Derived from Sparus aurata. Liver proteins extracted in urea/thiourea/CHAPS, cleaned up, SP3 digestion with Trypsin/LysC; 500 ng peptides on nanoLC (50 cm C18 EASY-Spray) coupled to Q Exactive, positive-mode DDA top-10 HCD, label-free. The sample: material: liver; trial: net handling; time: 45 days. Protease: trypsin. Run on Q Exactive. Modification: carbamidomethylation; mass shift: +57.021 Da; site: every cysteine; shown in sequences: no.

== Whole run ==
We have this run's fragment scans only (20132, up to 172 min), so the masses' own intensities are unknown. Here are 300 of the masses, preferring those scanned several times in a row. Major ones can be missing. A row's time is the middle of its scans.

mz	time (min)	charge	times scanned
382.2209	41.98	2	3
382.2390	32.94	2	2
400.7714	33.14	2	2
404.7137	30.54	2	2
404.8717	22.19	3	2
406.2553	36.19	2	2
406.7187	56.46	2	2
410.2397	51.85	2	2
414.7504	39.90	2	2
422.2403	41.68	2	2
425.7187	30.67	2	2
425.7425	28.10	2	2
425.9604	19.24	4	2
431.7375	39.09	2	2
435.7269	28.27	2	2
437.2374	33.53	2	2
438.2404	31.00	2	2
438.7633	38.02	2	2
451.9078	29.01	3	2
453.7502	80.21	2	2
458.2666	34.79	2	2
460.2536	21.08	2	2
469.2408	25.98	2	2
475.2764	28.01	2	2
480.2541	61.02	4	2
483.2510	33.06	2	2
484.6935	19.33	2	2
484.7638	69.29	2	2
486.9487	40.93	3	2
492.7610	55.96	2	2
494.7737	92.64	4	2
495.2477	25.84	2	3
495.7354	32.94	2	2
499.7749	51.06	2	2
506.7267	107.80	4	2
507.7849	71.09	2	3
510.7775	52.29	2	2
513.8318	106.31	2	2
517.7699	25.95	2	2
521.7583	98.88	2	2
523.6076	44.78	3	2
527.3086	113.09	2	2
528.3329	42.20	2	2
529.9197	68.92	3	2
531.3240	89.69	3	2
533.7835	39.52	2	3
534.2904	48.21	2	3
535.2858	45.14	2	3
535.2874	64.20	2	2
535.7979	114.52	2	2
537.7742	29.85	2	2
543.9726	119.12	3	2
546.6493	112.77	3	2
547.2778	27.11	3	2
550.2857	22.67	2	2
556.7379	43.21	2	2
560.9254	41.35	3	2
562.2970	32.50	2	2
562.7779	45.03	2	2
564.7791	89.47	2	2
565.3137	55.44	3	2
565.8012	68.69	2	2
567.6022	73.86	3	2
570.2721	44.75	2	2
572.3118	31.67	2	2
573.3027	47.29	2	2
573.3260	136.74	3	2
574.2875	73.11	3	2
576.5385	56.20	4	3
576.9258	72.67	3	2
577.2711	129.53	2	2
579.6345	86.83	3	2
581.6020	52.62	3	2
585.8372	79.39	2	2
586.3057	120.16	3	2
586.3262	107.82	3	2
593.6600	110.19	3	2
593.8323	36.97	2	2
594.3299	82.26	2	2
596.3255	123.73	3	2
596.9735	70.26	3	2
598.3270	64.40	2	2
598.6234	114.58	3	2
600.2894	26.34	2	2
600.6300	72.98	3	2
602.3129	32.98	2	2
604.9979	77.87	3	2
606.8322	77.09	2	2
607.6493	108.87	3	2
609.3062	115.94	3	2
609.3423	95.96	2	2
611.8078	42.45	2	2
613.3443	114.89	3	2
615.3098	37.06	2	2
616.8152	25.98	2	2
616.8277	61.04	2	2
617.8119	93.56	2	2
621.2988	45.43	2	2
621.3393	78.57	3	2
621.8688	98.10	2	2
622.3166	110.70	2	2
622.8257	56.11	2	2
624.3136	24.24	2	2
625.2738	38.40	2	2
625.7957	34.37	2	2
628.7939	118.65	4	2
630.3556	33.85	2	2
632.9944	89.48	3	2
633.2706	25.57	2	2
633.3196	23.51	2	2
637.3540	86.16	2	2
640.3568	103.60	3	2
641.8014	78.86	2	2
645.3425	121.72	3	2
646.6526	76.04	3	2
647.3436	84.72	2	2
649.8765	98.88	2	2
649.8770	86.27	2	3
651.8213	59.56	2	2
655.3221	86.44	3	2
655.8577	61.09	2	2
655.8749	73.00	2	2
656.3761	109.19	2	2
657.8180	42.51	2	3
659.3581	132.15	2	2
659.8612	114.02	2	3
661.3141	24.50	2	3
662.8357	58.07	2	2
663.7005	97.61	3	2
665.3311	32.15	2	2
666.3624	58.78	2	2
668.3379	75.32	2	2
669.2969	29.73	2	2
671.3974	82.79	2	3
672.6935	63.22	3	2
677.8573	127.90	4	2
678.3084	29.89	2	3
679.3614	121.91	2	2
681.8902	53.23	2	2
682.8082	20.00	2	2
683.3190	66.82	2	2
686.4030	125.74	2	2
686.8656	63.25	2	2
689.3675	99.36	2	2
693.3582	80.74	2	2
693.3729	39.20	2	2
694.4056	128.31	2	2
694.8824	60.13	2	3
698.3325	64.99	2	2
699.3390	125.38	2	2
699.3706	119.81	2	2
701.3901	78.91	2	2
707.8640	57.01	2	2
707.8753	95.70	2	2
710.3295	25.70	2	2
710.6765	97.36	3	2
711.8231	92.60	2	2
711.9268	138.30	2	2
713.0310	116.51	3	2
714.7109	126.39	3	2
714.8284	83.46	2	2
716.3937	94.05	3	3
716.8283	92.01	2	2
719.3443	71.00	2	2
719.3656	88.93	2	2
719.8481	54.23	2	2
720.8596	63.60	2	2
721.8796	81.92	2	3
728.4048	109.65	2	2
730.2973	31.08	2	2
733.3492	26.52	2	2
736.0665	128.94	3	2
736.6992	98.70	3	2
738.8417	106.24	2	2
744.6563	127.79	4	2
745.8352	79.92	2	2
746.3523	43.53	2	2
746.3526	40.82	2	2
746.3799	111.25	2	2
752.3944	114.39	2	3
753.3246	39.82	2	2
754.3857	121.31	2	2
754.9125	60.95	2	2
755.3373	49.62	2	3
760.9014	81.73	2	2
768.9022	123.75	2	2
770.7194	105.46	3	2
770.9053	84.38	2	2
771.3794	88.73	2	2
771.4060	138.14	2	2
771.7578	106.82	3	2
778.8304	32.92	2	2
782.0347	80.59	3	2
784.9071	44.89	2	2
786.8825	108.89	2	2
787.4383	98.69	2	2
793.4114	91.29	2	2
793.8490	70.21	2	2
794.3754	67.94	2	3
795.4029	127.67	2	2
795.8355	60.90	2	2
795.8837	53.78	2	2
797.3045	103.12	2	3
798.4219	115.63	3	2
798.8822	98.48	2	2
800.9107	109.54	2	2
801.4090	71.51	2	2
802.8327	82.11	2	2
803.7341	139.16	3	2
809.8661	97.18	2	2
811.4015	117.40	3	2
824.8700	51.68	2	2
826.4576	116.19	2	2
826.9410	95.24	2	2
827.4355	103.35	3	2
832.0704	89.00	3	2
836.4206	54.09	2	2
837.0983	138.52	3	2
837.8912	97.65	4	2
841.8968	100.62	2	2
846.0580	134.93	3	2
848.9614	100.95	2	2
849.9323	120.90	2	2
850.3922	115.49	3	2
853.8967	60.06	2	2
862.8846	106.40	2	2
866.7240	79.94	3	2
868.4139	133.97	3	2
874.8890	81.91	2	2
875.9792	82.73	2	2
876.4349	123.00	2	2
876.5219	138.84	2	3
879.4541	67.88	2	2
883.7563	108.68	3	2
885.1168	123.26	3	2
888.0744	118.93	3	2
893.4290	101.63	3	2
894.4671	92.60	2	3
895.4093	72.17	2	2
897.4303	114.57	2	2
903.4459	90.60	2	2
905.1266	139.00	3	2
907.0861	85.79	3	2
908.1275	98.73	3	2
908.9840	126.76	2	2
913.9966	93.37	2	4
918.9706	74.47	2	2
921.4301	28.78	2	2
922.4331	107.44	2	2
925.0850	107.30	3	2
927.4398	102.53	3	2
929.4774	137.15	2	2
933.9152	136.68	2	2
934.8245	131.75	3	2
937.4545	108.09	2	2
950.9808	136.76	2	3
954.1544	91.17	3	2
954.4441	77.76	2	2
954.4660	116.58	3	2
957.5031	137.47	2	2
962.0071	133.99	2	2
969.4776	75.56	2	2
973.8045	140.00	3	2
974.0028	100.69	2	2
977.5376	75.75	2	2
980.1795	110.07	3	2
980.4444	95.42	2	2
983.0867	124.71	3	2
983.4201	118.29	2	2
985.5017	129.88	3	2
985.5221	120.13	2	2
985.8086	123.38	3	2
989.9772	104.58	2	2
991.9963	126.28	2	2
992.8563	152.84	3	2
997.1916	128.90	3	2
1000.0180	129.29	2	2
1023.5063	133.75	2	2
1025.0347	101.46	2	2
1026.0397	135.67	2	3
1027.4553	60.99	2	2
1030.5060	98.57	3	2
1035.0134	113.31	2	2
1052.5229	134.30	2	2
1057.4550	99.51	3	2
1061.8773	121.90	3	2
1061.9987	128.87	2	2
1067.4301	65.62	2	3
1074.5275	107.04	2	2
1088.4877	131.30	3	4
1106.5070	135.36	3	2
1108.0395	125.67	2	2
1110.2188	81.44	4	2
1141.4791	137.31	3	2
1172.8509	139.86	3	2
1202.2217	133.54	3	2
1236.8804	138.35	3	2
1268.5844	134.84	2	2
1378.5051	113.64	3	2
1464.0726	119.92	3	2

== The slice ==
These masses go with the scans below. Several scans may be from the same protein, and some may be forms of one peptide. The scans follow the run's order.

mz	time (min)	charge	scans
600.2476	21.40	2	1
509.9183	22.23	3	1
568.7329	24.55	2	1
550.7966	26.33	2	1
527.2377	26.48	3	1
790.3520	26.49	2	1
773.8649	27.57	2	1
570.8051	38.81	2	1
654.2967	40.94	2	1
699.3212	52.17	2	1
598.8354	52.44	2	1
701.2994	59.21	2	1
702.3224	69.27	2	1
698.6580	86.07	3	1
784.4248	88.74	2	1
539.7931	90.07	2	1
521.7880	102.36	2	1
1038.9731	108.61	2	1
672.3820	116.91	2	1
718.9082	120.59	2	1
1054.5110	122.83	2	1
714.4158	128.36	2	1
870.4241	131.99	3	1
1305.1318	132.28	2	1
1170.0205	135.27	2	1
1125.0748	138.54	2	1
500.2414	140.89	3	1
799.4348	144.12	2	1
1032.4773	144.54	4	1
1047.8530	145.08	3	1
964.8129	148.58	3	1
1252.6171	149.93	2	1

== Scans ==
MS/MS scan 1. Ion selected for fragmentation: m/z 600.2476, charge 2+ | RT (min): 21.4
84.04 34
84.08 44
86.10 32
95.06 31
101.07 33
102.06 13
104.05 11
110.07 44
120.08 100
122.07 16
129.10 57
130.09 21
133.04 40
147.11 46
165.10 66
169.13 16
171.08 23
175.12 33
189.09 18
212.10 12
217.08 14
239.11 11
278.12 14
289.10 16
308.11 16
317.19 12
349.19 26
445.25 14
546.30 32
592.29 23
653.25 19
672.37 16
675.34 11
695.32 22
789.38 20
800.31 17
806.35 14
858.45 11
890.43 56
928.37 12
ID: TDCQSCVAMK [90%]
Identified fragments: 84.04 -> Imm-Q-NH3; 84.08 -> Imm-K-NH3; 101.07 -> Imm-Q; 104.05 -> Imm-M; 129.10 -> y1-H2O; 130.09 -> y1-NH3; 133.04 -> Imm-C(cam); 147.11 -> y1; 189.09 -> a2; 217.08 -> b2; 349.19 -> y3; 695.32 -> y6; 806.35 -> y7-NH3

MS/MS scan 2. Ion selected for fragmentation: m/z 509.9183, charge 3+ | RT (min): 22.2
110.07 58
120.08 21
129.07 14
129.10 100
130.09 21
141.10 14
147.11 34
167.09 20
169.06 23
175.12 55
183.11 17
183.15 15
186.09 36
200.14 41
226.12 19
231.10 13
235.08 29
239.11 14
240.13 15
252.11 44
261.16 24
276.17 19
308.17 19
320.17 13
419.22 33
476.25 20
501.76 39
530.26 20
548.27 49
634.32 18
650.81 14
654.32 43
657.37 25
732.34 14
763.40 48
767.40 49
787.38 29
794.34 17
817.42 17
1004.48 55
ID: no peptide assigned

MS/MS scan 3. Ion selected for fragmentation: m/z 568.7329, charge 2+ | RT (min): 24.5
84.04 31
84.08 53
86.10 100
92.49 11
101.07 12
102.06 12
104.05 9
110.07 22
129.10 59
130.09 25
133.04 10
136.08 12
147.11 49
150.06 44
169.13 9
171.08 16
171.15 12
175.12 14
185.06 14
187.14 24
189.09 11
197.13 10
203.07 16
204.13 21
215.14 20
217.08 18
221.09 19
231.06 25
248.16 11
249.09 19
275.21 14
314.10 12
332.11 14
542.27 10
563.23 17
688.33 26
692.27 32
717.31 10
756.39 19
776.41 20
ID: DDTLEDDEGK [99%]
Identified fragments: 84.04 -> Imm-E-H2O; 84.08 -> Imm-K-NH3; 86.10 -> Imm-L/I; 102.06 -> Imm-E; 129.10 -> y1-H2O; 130.09 -> y1-NH3; 147.11 -> y1; 203.07 -> a2; 204.13 -> y2; 231.06 -> b2; 314.10 -> b3-H2O; 332.11 -> b3; 563.23 -> y5; 692.27 -> y6

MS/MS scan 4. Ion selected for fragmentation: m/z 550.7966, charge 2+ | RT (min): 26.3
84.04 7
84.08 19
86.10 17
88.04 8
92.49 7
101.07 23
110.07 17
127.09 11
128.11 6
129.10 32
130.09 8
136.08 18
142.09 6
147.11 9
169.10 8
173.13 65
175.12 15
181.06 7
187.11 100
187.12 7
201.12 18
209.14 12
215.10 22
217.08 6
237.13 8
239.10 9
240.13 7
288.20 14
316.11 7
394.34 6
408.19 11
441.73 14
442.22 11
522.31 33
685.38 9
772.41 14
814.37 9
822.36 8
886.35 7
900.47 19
ID: TVQSYPHLR [99%]
Identified fragments: 84.04 -> Imm-Q-NH3; 86.10 -> Imm-L/I; 101.07 -> Imm-Q; 110.07 -> Imm-H; 136.08 -> Imm-Y; 173.13 -> a2; 175.12 -> y1; 201.12 -> b2; 288.20 -> y2; 441.73 -> y7-H2O^2+; 442.22 -> y7-NH3^2+; 522.31 -> y4; 685.38 -> y5; 772.41 -> y6; 900.47 -> y7

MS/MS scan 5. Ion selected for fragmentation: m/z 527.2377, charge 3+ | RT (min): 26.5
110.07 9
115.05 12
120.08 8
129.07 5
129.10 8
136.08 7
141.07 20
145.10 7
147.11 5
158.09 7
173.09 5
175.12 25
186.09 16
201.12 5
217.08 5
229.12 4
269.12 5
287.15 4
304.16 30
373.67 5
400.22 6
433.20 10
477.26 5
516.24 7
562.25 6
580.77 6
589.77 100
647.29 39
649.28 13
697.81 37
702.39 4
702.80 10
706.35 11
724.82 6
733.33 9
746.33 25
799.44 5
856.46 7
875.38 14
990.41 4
ID: GGATDFREPSEEER [99%]
Identified fragments: 115.05 -> b2; 120.08 -> Imm-F; 129.07 -> internal GA; 145.10 -> internal AT-CO; 158.09 -> a3; 173.09 -> internal AT; 175.12 -> y1; 186.09 -> b3; 217.08 -> internal TD; 269.12 -> b4-H2O; 304.16 -> y2; 373.67 -> y6^2+; 433.20 -> y3; 516.24 -> y8^2+; 562.25 -> y4; 580.77 -> y9-H2O^2+; 589.77 -> y9^2+; 647.29 -> y10^2+; 649.28 -> y5; 697.81 -> y11^2+; 724.82 -> y12-NH3^2+; 733.33 -> y12^2+; 746.33 -> y6; 875.38 -> y7

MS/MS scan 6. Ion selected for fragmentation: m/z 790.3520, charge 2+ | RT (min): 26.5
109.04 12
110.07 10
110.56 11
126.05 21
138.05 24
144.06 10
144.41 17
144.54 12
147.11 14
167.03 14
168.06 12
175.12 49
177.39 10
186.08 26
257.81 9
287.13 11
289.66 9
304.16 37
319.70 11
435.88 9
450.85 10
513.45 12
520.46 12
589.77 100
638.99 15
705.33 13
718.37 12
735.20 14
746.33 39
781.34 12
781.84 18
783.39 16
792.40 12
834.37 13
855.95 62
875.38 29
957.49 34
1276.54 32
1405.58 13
Same neutral mass as scan 5, in a different charge state and at about the same time. The peaks in common include that scan's y1, y2, y6, y7 and y9^2+.
ID: GGATDFREPSEEER [90%]
Identified fragments: 175.12 -> y1; 287.13 -> b4; 304.16 -> y2; 589.77 -> y9^2+; 705.33 -> b7; 746.33 -> y6; 781.34 -> precursor-H2O^2+; 781.84 -> precursor-NH3^2+; 834.37 -> b8; 875.38 -> y7; 1276.54 -> b12; 1405.58 -> b13

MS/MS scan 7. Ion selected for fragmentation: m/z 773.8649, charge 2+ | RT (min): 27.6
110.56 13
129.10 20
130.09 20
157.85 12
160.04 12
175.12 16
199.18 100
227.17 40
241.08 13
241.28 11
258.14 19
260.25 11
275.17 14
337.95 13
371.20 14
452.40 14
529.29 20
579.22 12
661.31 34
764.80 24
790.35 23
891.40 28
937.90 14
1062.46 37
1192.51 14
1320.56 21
ID: LLEEGNTEGAEEQK [90%]
Identified fragments: 129.10 -> y1-H2O; 130.09 -> y1-NH3; 199.18 -> a2; 227.17 -> b2; 258.14 -> y2-NH3; 275.17 -> y2; 661.31 -> y6; 790.35 -> y7; 891.40 -> y8; 1062.46 -> y10

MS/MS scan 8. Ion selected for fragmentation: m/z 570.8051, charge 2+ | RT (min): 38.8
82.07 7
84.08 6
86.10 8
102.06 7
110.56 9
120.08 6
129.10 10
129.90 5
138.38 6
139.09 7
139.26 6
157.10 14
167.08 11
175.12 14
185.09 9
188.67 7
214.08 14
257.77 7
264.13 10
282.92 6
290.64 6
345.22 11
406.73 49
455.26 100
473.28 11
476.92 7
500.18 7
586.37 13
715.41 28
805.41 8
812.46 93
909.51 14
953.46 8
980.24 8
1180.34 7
ID: GSSPPELQAVR [99%]
Identified fragments: 86.10 -> Imm-L/I; 102.06 -> Imm-E; 157.10 -> internal SP-CO; 167.08 -> internal SP-H2O; 175.12 -> y1; 185.09 -> internal SP; 214.08 -> b3-H2O; 345.22 -> y3; 406.73 -> y7^2+; 455.26 -> y8^2+; 473.28 -> y4; 586.37 -> y5; 715.41 -> y6; 812.46 -> y7; 909.51 -> y8

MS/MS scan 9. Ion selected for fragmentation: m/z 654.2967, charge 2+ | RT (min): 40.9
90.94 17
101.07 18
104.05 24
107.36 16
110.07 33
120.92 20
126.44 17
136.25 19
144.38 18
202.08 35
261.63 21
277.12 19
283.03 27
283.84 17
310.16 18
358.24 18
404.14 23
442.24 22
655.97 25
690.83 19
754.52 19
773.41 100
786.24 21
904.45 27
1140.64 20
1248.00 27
ID: NSSDMPETITGR [90%]
Identified fragments: 104.05 -> Imm-M; 202.08 -> b2; 404.14 -> b4; 773.41 -> y7; 904.45 -> y8

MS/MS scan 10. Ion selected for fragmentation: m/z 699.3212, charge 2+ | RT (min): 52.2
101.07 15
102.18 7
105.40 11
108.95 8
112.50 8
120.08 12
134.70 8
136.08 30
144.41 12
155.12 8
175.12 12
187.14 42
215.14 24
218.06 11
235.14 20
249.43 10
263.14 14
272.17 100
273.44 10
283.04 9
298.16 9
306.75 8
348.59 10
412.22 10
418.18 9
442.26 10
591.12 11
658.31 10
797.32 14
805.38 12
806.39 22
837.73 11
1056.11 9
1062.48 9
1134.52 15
ID: TLVDTAYSCDPR [90%]
Identified fragments: 136.08 -> Imm-Y; 175.12 -> y1; 187.14 -> a2; 215.14 -> b2; 272.17 -> y2; 797.32 -> y6

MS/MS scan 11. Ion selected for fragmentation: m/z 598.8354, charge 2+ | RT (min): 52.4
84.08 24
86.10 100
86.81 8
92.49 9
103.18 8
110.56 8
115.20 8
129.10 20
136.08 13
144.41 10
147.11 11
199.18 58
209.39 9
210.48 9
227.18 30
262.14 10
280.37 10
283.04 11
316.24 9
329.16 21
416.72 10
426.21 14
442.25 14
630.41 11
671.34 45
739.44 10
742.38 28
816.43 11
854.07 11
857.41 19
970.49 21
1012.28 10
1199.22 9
ID: LILDAPSSQPR [90%]
Identified fragments: 86.10 -> Imm-L/I; 199.18 -> a2; 227.18 -> b2; 671.34 -> y6; 742.38 -> y7; 857.41 -> y8; 970.49 -> y9

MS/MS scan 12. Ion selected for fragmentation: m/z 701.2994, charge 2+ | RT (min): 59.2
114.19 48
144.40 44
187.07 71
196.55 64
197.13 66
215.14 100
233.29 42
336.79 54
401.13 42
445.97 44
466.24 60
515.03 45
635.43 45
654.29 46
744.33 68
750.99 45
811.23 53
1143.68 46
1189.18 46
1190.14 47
ID: ELGENDYDSGFR [60%]
Identified fragments: 215.14 -> a2; 466.24 -> y4; 744.33 -> y6

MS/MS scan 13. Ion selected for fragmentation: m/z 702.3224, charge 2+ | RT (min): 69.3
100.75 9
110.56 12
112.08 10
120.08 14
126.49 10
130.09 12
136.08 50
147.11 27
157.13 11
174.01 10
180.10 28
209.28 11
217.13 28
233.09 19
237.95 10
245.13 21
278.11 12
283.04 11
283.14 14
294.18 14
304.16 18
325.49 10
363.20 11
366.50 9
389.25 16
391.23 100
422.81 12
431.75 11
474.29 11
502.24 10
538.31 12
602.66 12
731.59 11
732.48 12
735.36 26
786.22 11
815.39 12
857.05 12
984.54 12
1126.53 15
ID: unassigned

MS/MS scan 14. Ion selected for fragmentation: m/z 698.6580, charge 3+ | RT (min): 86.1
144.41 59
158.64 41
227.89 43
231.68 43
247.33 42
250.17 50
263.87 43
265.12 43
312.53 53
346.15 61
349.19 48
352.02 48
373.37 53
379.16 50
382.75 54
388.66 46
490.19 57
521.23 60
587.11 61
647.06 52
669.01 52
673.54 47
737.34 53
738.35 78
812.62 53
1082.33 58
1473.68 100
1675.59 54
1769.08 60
ID: QSYELPGVTFHQGDLCDK [60%]
Identified fragments: 379.16 -> b3; 490.19 -> b4-H2O; 737.34 -> y13^2+; 1473.68 -> y13

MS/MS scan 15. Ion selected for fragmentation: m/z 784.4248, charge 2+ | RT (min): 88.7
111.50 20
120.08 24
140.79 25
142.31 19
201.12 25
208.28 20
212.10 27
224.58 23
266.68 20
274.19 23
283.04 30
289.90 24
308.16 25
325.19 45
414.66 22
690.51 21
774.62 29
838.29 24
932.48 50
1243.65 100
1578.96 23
ID: NPLPTLALGQSSDVR [90%]
Identified fragments: 212.10 -> b2; 274.19 -> y2; 308.16 -> b3-NH3; 325.19 -> b3; 932.48 -> y9; 1243.65 -> y12

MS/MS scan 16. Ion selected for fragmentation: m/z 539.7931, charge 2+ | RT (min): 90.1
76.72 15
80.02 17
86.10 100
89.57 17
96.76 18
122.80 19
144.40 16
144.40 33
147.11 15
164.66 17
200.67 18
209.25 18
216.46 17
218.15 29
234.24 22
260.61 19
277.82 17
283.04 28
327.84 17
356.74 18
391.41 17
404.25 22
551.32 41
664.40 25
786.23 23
ID: EGDLLFSVAK [99%]
Identified fragments: 86.10 -> Imm-L/I; 147.11 -> y1; 218.15 -> y2; 404.25 -> y4; 551.32 -> y5; 664.40 -> y6

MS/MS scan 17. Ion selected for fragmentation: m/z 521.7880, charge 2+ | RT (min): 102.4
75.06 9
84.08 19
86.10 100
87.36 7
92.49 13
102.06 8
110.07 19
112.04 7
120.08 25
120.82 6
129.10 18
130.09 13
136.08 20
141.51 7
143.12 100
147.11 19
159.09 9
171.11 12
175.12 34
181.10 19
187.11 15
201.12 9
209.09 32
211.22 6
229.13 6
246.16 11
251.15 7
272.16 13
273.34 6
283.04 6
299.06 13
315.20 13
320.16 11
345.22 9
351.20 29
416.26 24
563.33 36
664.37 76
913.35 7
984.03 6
ID: [Gln->pyro-Glu]-QPGITFAVAR [99%]
Identified fragments: 86.10 -> Imm-L/I; 120.08 -> Imm-F; 143.12 -> internal GI-CO; 171.11 -> internal GI; 175.12 -> y1; 181.10 -> a2; 209.09 -> b2; 229.13 -> y2-NH3; 246.16 -> y2; 272.16 -> internal GIT; 320.16 -> internal TFA; 345.22 -> y3; 416.26 -> y4; 563.33 -> y5; 664.37 -> y6

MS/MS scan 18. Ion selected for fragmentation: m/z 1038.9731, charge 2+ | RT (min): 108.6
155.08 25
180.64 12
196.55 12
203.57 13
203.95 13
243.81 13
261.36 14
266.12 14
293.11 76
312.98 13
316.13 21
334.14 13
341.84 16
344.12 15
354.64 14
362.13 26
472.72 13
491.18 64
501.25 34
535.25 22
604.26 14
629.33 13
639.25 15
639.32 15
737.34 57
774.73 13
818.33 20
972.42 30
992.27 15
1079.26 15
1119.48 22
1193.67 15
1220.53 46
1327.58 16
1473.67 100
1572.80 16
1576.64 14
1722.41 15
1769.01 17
ID: [Gln->pyro-Glu]-QSYELPGVTFHQGDLCDK [90%]
Identified fragments: 155.08 -> internal PG; 266.12 -> internal HQ; 293.11 -> internal YE; 334.14 -> a3; 344.12 -> b3-H2O; 362.13 -> b3; 491.18 -> b4; 535.25 -> y4; 604.26 -> b5; 639.32 -> internal PGVTFH; 737.34 -> y13^2+; 818.33 -> y7-NH3; 972.42 -> y8; 1119.48 -> y9; 1220.53 -> y10; 1473.67 -> y13

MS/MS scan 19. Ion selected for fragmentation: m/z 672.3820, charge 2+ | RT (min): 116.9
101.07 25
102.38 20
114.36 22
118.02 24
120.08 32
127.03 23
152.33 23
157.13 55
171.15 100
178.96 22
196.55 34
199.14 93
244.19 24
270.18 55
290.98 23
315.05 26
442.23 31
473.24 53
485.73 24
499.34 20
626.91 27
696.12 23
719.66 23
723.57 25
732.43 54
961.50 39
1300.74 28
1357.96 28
ID: VVAINDPFIDLK [90%]
Identified fragments: 120.08 -> Imm-F; 171.15 -> a2; 199.14 -> b2; 270.18 -> b3; 473.24 -> internal DPFI; 732.43 -> y6; 961.50 -> y8

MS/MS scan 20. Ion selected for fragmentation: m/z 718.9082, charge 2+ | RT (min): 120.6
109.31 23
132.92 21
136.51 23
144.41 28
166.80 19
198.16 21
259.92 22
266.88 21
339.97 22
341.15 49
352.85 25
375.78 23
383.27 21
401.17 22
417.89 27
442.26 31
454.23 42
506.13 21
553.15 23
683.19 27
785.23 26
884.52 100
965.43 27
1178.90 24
ID: DPQLVPILVDTAR [90%]
Identified fragments: 341.15 -> b3; 454.23 -> b4; 884.52 -> y8

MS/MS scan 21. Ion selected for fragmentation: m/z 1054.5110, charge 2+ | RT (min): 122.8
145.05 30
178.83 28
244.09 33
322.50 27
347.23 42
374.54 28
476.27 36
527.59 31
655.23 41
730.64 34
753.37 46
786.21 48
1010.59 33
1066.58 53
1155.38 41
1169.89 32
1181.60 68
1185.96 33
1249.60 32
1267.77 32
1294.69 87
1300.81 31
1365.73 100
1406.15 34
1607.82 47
ID: ADNEAGNAAIDSLLNYETVK [90%]
Identified fragments: 244.09 -> internal NE; 347.23 -> y3; 476.27 -> y4; 655.23 -> b7-NH3; 753.37 -> y6; 1066.58 -> y9; 1181.60 -> y10; 1294.69 -> y11; 1365.73 -> y12; 1607.82 -> y15

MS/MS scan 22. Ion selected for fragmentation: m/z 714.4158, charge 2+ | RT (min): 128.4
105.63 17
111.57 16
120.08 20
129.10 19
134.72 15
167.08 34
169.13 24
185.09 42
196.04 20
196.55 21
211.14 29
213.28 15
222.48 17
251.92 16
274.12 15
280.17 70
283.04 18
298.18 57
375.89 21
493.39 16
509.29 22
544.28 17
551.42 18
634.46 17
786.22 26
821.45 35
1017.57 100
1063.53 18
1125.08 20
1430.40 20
ID: IPSLPVVSFNIGGK [90%]
Identified fragments: 120.08 -> Imm-F; 129.10 -> y1-H2O; 167.08 -> internal PS-H2O; 185.09 -> internal PS; 211.14 -> b2; 280.17 -> b3-H2O; 298.18 -> b3; 509.29 -> y10^2+; 821.45 -> y8; 1017.57 -> y10

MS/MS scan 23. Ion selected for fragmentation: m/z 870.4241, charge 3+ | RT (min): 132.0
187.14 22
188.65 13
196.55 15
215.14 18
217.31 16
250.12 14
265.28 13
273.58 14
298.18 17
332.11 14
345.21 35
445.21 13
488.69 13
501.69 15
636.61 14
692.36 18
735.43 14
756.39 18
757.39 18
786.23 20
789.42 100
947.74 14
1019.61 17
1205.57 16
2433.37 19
ID: TLTLTDFLAEDSPGGGSSAPPSYPTK [60%]
Identified fragments: 187.14 -> a2; 215.14 -> b2; 298.18 -> b3-H2O; 332.11 -> internal EDS; 345.21 -> y3; 445.21 -> internal PPSY; 692.36 -> y6; 789.42 -> y7; 1205.57 -> y13

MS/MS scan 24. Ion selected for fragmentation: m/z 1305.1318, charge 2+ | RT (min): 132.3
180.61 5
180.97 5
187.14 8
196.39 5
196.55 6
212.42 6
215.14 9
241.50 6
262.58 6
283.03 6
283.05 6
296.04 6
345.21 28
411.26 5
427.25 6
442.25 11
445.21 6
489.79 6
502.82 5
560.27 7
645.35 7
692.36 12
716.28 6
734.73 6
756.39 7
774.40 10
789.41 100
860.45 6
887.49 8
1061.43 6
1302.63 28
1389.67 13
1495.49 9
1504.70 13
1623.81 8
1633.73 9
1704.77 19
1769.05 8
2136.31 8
ID: TLTLTDFLAEDSPGGGSSAPPSYPTK [90%]
Identified fragments: 187.14 -> a2; 215.14 -> b2; 345.21 -> y3; 411.26 -> b4-H2O; 445.21 -> internal PPSY; 645.35 -> b6; 692.36 -> y6; 774.40 -> b7-H2O; 789.41 -> y7; 860.45 -> y8; 887.49 -> b8-H2O; 1302.63 -> y14; 1389.67 -> y15; 1504.70 -> y16; 1633.73 -> y17; 1704.77 -> y18

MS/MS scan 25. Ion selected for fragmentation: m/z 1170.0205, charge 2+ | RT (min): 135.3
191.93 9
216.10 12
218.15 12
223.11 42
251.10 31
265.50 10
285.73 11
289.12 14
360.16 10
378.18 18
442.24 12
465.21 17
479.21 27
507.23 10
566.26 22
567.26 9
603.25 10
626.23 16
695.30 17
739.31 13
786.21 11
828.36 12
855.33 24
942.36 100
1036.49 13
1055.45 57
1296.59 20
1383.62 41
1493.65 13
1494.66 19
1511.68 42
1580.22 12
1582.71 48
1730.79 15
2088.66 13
ID: SYLDMFAQSQLLSCETSCAK [99%]
Identified fragments: 216.10 -> internal QS; 218.15 -> y2; 223.11 -> a2; 251.10 -> b2; 360.16 -> internal LDM; 378.18 -> y3; 465.21 -> y4; 479.21 -> b4; 507.23 -> internal LDMF; 566.26 -> y5; 695.30 -> y6; 739.31 -> b6-H2O; 828.36 -> b7; 855.33 -> y7; 942.36 -> y8; 1055.45 -> y9; 1296.59 -> y11; 1383.62 -> y12; 1494.66 -> y13-NH3; 1511.68 -> y13; 1582.71 -> y14

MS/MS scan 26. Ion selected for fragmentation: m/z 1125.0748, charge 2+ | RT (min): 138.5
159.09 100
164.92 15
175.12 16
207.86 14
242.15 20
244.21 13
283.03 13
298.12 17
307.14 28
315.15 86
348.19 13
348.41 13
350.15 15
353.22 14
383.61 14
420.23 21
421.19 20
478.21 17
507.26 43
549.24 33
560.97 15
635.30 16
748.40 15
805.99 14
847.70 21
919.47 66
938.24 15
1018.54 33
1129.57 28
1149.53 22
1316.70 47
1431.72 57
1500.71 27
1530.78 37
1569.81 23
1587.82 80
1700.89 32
ID: AYWQIGVDGLQVGNQLSLCK [99%]
Identified fragments: 159.09 -> Imm-W; 242.15 -> internal QI; 307.14 -> y2; 315.15 -> internal WQ; 420.23 -> y3; 421.19 -> b3; 478.21 -> internal YWQ; 507.26 -> y4; 549.24 -> b4; 748.40 -> y6; 919.47 -> y8; 1018.54 -> y9; 1129.57 -> y10-NH3; 1316.70 -> y12; 1431.72 -> y13; 1530.78 -> y14; 1569.81 -> y15-H2O; 1587.82 -> y15; 1700.89 -> y16

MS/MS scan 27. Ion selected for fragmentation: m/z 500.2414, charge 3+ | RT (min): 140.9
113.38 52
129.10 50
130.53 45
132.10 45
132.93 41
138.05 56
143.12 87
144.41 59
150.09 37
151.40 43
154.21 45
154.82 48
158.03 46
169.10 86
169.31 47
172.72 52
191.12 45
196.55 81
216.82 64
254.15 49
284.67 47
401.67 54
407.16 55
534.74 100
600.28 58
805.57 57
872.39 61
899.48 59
ID: KNGMYDNRSSAQK [60%]
Identified fragments: 129.10 -> y1-H2O; 600.28 -> y10^2+

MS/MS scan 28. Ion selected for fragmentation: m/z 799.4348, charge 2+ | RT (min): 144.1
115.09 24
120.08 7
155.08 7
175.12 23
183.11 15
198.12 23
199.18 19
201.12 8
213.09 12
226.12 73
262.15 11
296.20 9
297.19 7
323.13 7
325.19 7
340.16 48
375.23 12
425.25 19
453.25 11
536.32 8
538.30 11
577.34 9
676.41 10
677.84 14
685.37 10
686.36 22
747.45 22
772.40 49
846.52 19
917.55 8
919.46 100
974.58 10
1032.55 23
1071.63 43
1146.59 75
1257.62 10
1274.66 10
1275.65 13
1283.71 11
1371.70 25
ID: LLPQNIFSFYISR [90%]
Identified fragments: 120.08 -> Imm-F; 175.12 -> y1; 183.11 -> internal IS-H2O; 198.12 -> internal PQ-CO; 199.18 -> a2; 201.12 -> internal IS; 226.12 -> internal PQ; 262.15 -> y2; 340.16 -> internal PQN; 375.23 -> y3; 453.25 -> internal LPQN; 538.30 -> y4; 677.84 -> y11-NH3^2+; 685.37 -> y5; 686.36 -> y11^2+; 772.40 -> y6; 919.46 -> y7; 1032.55 -> y8; 1146.59 -> y9; 1257.62 -> y10-NH3; 1274.66 -> y10; 1275.65 -> y10 M+1; 1371.70 -> y11

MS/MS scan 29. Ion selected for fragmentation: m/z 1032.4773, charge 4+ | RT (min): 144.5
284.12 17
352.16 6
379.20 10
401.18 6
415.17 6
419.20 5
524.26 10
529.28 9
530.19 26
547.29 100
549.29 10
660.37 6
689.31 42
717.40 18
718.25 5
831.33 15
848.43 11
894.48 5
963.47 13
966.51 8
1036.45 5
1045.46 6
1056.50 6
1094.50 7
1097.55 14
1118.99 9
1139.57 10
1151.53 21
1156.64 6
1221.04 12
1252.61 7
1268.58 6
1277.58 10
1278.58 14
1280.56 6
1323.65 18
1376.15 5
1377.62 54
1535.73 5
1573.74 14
ID: APVPRPGYQMPEPDGCSSYFFGLPVPEGMDMGIPAMTK [90%]
Identified fragments: 284.12 -> internal PEG; 352.16 -> internal FFG; 379.20 -> y3; 401.18 -> internal PAMT; 415.17 -> internal PEGM; 529.28 -> y5-H2O; 530.19 -> internal PEGMD; 547.29 -> y5; 660.37 -> y6; 689.31 -> y13^2+; 717.40 -> y7; 848.43 -> y8; 963.47 -> y9; 966.51 -> b9; 1036.45 -> b19-H2O^2+; 1045.46 -> b19^2+; 1094.50 -> y10; 1097.55 -> b10; 1118.99 -> b20^2+; 1151.53 -> y11; 1221.04 -> b22^2+; 1268.58 -> b23-H2O^2+; 1277.58 -> b23^2+; 1280.56 -> y12; 1323.65 -> b12; 1377.62 -> y13; 1535.73 -> b14; 1573.74 -> y15

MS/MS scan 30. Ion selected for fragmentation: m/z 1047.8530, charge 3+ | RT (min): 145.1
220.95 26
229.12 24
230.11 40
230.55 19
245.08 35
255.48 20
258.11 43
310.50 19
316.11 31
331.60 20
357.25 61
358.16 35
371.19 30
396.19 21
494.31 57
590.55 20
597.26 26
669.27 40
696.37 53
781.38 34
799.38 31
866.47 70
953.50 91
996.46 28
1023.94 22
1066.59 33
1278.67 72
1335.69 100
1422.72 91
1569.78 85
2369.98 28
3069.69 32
ID: QELDEALTNMGLGSLFSGPDLSGISDHPLK [90%]
Identified fragments: 229.12 -> internal LD; 230.11 -> a2; 245.08 -> internal DE; 258.11 -> b2; 316.11 -> internal DEA; 357.25 -> y3; 358.16 -> internal ELD; 371.19 -> b3; 494.31 -> y4; 597.26 -> b5-H2O; 669.27 -> b6-NH3; 696.37 -> y6; 781.38 -> b7-H2O; 799.38 -> b7; 866.47 -> y8; 953.50 -> y9; 996.46 -> b9-H2O; 1066.59 -> y10; 1278.67 -> y12; 1335.69 -> y13; 1422.72 -> y14; 1569.78 -> y15

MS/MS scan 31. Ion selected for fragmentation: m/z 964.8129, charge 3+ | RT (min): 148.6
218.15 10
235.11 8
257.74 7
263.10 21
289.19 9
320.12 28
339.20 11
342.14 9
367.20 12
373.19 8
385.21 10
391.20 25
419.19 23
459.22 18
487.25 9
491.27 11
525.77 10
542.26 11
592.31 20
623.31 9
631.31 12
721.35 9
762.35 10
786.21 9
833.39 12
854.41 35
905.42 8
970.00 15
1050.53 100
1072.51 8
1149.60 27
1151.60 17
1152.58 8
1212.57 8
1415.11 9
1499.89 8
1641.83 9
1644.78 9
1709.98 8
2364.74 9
ID: unidentified

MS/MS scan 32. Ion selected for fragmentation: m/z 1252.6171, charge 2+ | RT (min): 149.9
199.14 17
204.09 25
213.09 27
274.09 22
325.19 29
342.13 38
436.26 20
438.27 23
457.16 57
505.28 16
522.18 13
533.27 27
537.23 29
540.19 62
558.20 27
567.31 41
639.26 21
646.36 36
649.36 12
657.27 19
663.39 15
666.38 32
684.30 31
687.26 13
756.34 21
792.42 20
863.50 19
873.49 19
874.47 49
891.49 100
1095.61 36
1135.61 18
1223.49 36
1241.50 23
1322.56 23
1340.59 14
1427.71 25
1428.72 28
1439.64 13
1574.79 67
ID: GPAPLNLEVPFYEFPDEDTVVVG [90%]
Identified fragments: 325.19 -> internal PLN; 342.13 -> internal PDE; 436.26 -> b5; 438.27 -> internal PLNL; 457.16 -> internal PDED; 533.27 -> b6-NH3; 537.23 -> internal PFYE; 558.20 -> internal PDEDT; 567.31 -> internal PLNLE; 646.36 -> b7-NH3; 657.27 -> internal PDEDTV; 663.39 -> b7; 666.38 -> internal PLNLEV; 684.30 -> internal PFYEF; 792.42 -> b8; 863.50 -> a9; 873.49 -> b9-H2O; 874.47 -> b9-NH3; 891.49 -> b9; 1135.61 -> b11; 1427.71 -> b13; 1428.72 -> b13 M+1; 1574.79 -> b14

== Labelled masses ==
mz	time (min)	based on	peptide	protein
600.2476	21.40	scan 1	TDCQSCVAMK	PLXNB2
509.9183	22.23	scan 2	not assigned	-
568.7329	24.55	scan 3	DDTLEDDEGK	EIF2S2
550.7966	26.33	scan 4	TVQSYPHLR	NSDHL
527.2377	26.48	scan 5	GGATDFREPSEEER	EIF4H
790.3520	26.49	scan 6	GGATDFREPSEEER	EIF4H
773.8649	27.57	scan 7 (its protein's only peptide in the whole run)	LLEEGNTEGAEEQK	OSBPL3 (rests on one peptide)
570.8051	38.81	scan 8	GSSPPELQAVR	COPE
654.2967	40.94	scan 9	NSSDMPETITGR	HM13
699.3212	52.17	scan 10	TLVDTAYSCDPR	DNAJC2
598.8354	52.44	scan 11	LILDAPSSQPR	PLXNB2
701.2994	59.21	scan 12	ELGENDYDSGFR (uncertain)	HM13, if the peptide is right
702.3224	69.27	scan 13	not assigned	-
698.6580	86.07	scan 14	QSYELPGVTFHQGDLCDK (uncertain)	NSDHL, if the peptide is right
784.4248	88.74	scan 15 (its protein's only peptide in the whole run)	NPLPTLALGQSSDVR	HTRA2 (rests on one peptide)
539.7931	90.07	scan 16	EGDLLFSVAK	EIF3I
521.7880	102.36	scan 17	[Gln->pyro-Glu]-QPGITFAVAR	napsa
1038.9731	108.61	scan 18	[Gln->pyro-Glu]-QSYELPGVTFHQGDLCDK	NSDHL
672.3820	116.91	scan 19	VVAINDPFIDLK	GAPDHS
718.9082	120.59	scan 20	DPQLVPILVDTAR	NSDHL
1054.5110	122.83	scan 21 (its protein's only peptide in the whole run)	ADNEAGNAAIDSLLNYETVK	ABCB7 (rests on one peptide)
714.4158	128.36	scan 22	IPSLPVVSFNIGGK	napsa
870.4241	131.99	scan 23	TLTLTDFLAEDSPGGGSSAPPSYPTK (uncertain)	EIF4B, if the peptide is right
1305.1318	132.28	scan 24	TLTLTDFLAEDSPGGGSSAPPSYPTK	EIF4B
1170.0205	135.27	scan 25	SYLDMFAQSQLLSCETSCAK	SPR
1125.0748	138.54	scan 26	AYWQIGVDGLQVGNQLSLCK	napsa
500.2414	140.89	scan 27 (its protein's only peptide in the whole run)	KNGMYDNRSSAQK (uncertain)	PAM, if the peptide is right (rests on one peptide)
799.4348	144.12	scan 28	LLPQNIFSFYISR	napsa
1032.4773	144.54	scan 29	APVPRPGYQMPEPDGCSSYFFGLPVPEGMDMGIPAMTK	a variant or close relative of PLA2G12B
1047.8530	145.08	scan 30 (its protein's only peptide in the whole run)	QELDEALTNMGLGSLFSGPDLSGISDHPLK	serpinf2a (rests on one peptide)
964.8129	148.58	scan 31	not assigned	-
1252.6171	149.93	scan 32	GPAPLNLEVPFYEFPDEDTVVVG	UQCRFS1

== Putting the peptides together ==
- Scans 1 and 11: 2 peptides of Plexin b2a, tandem duplicate 1 (PLXNB2, A0A671Y1Q8). These scans cover residues 493-502 and 1176-1186 of its 1867 residues.
- Scans 4, 18 and 20: 3 peptides of Sterol-4-alpha-carboxylate 3-dehydrogenase, decarboxylating (NSDHL, A0A671VV79). These scans cover residues 43-60, 180-192 and 334-342 of its 345 residues. Scan 14 may belong here too.
- Scans 17, 22, 26 and 28: 4 peptides of Cathepsin D-like (napsa, A0A671WI31). These scans cover residues 172-181, 210-222, 255-274 and 319-332 of its 397 residues.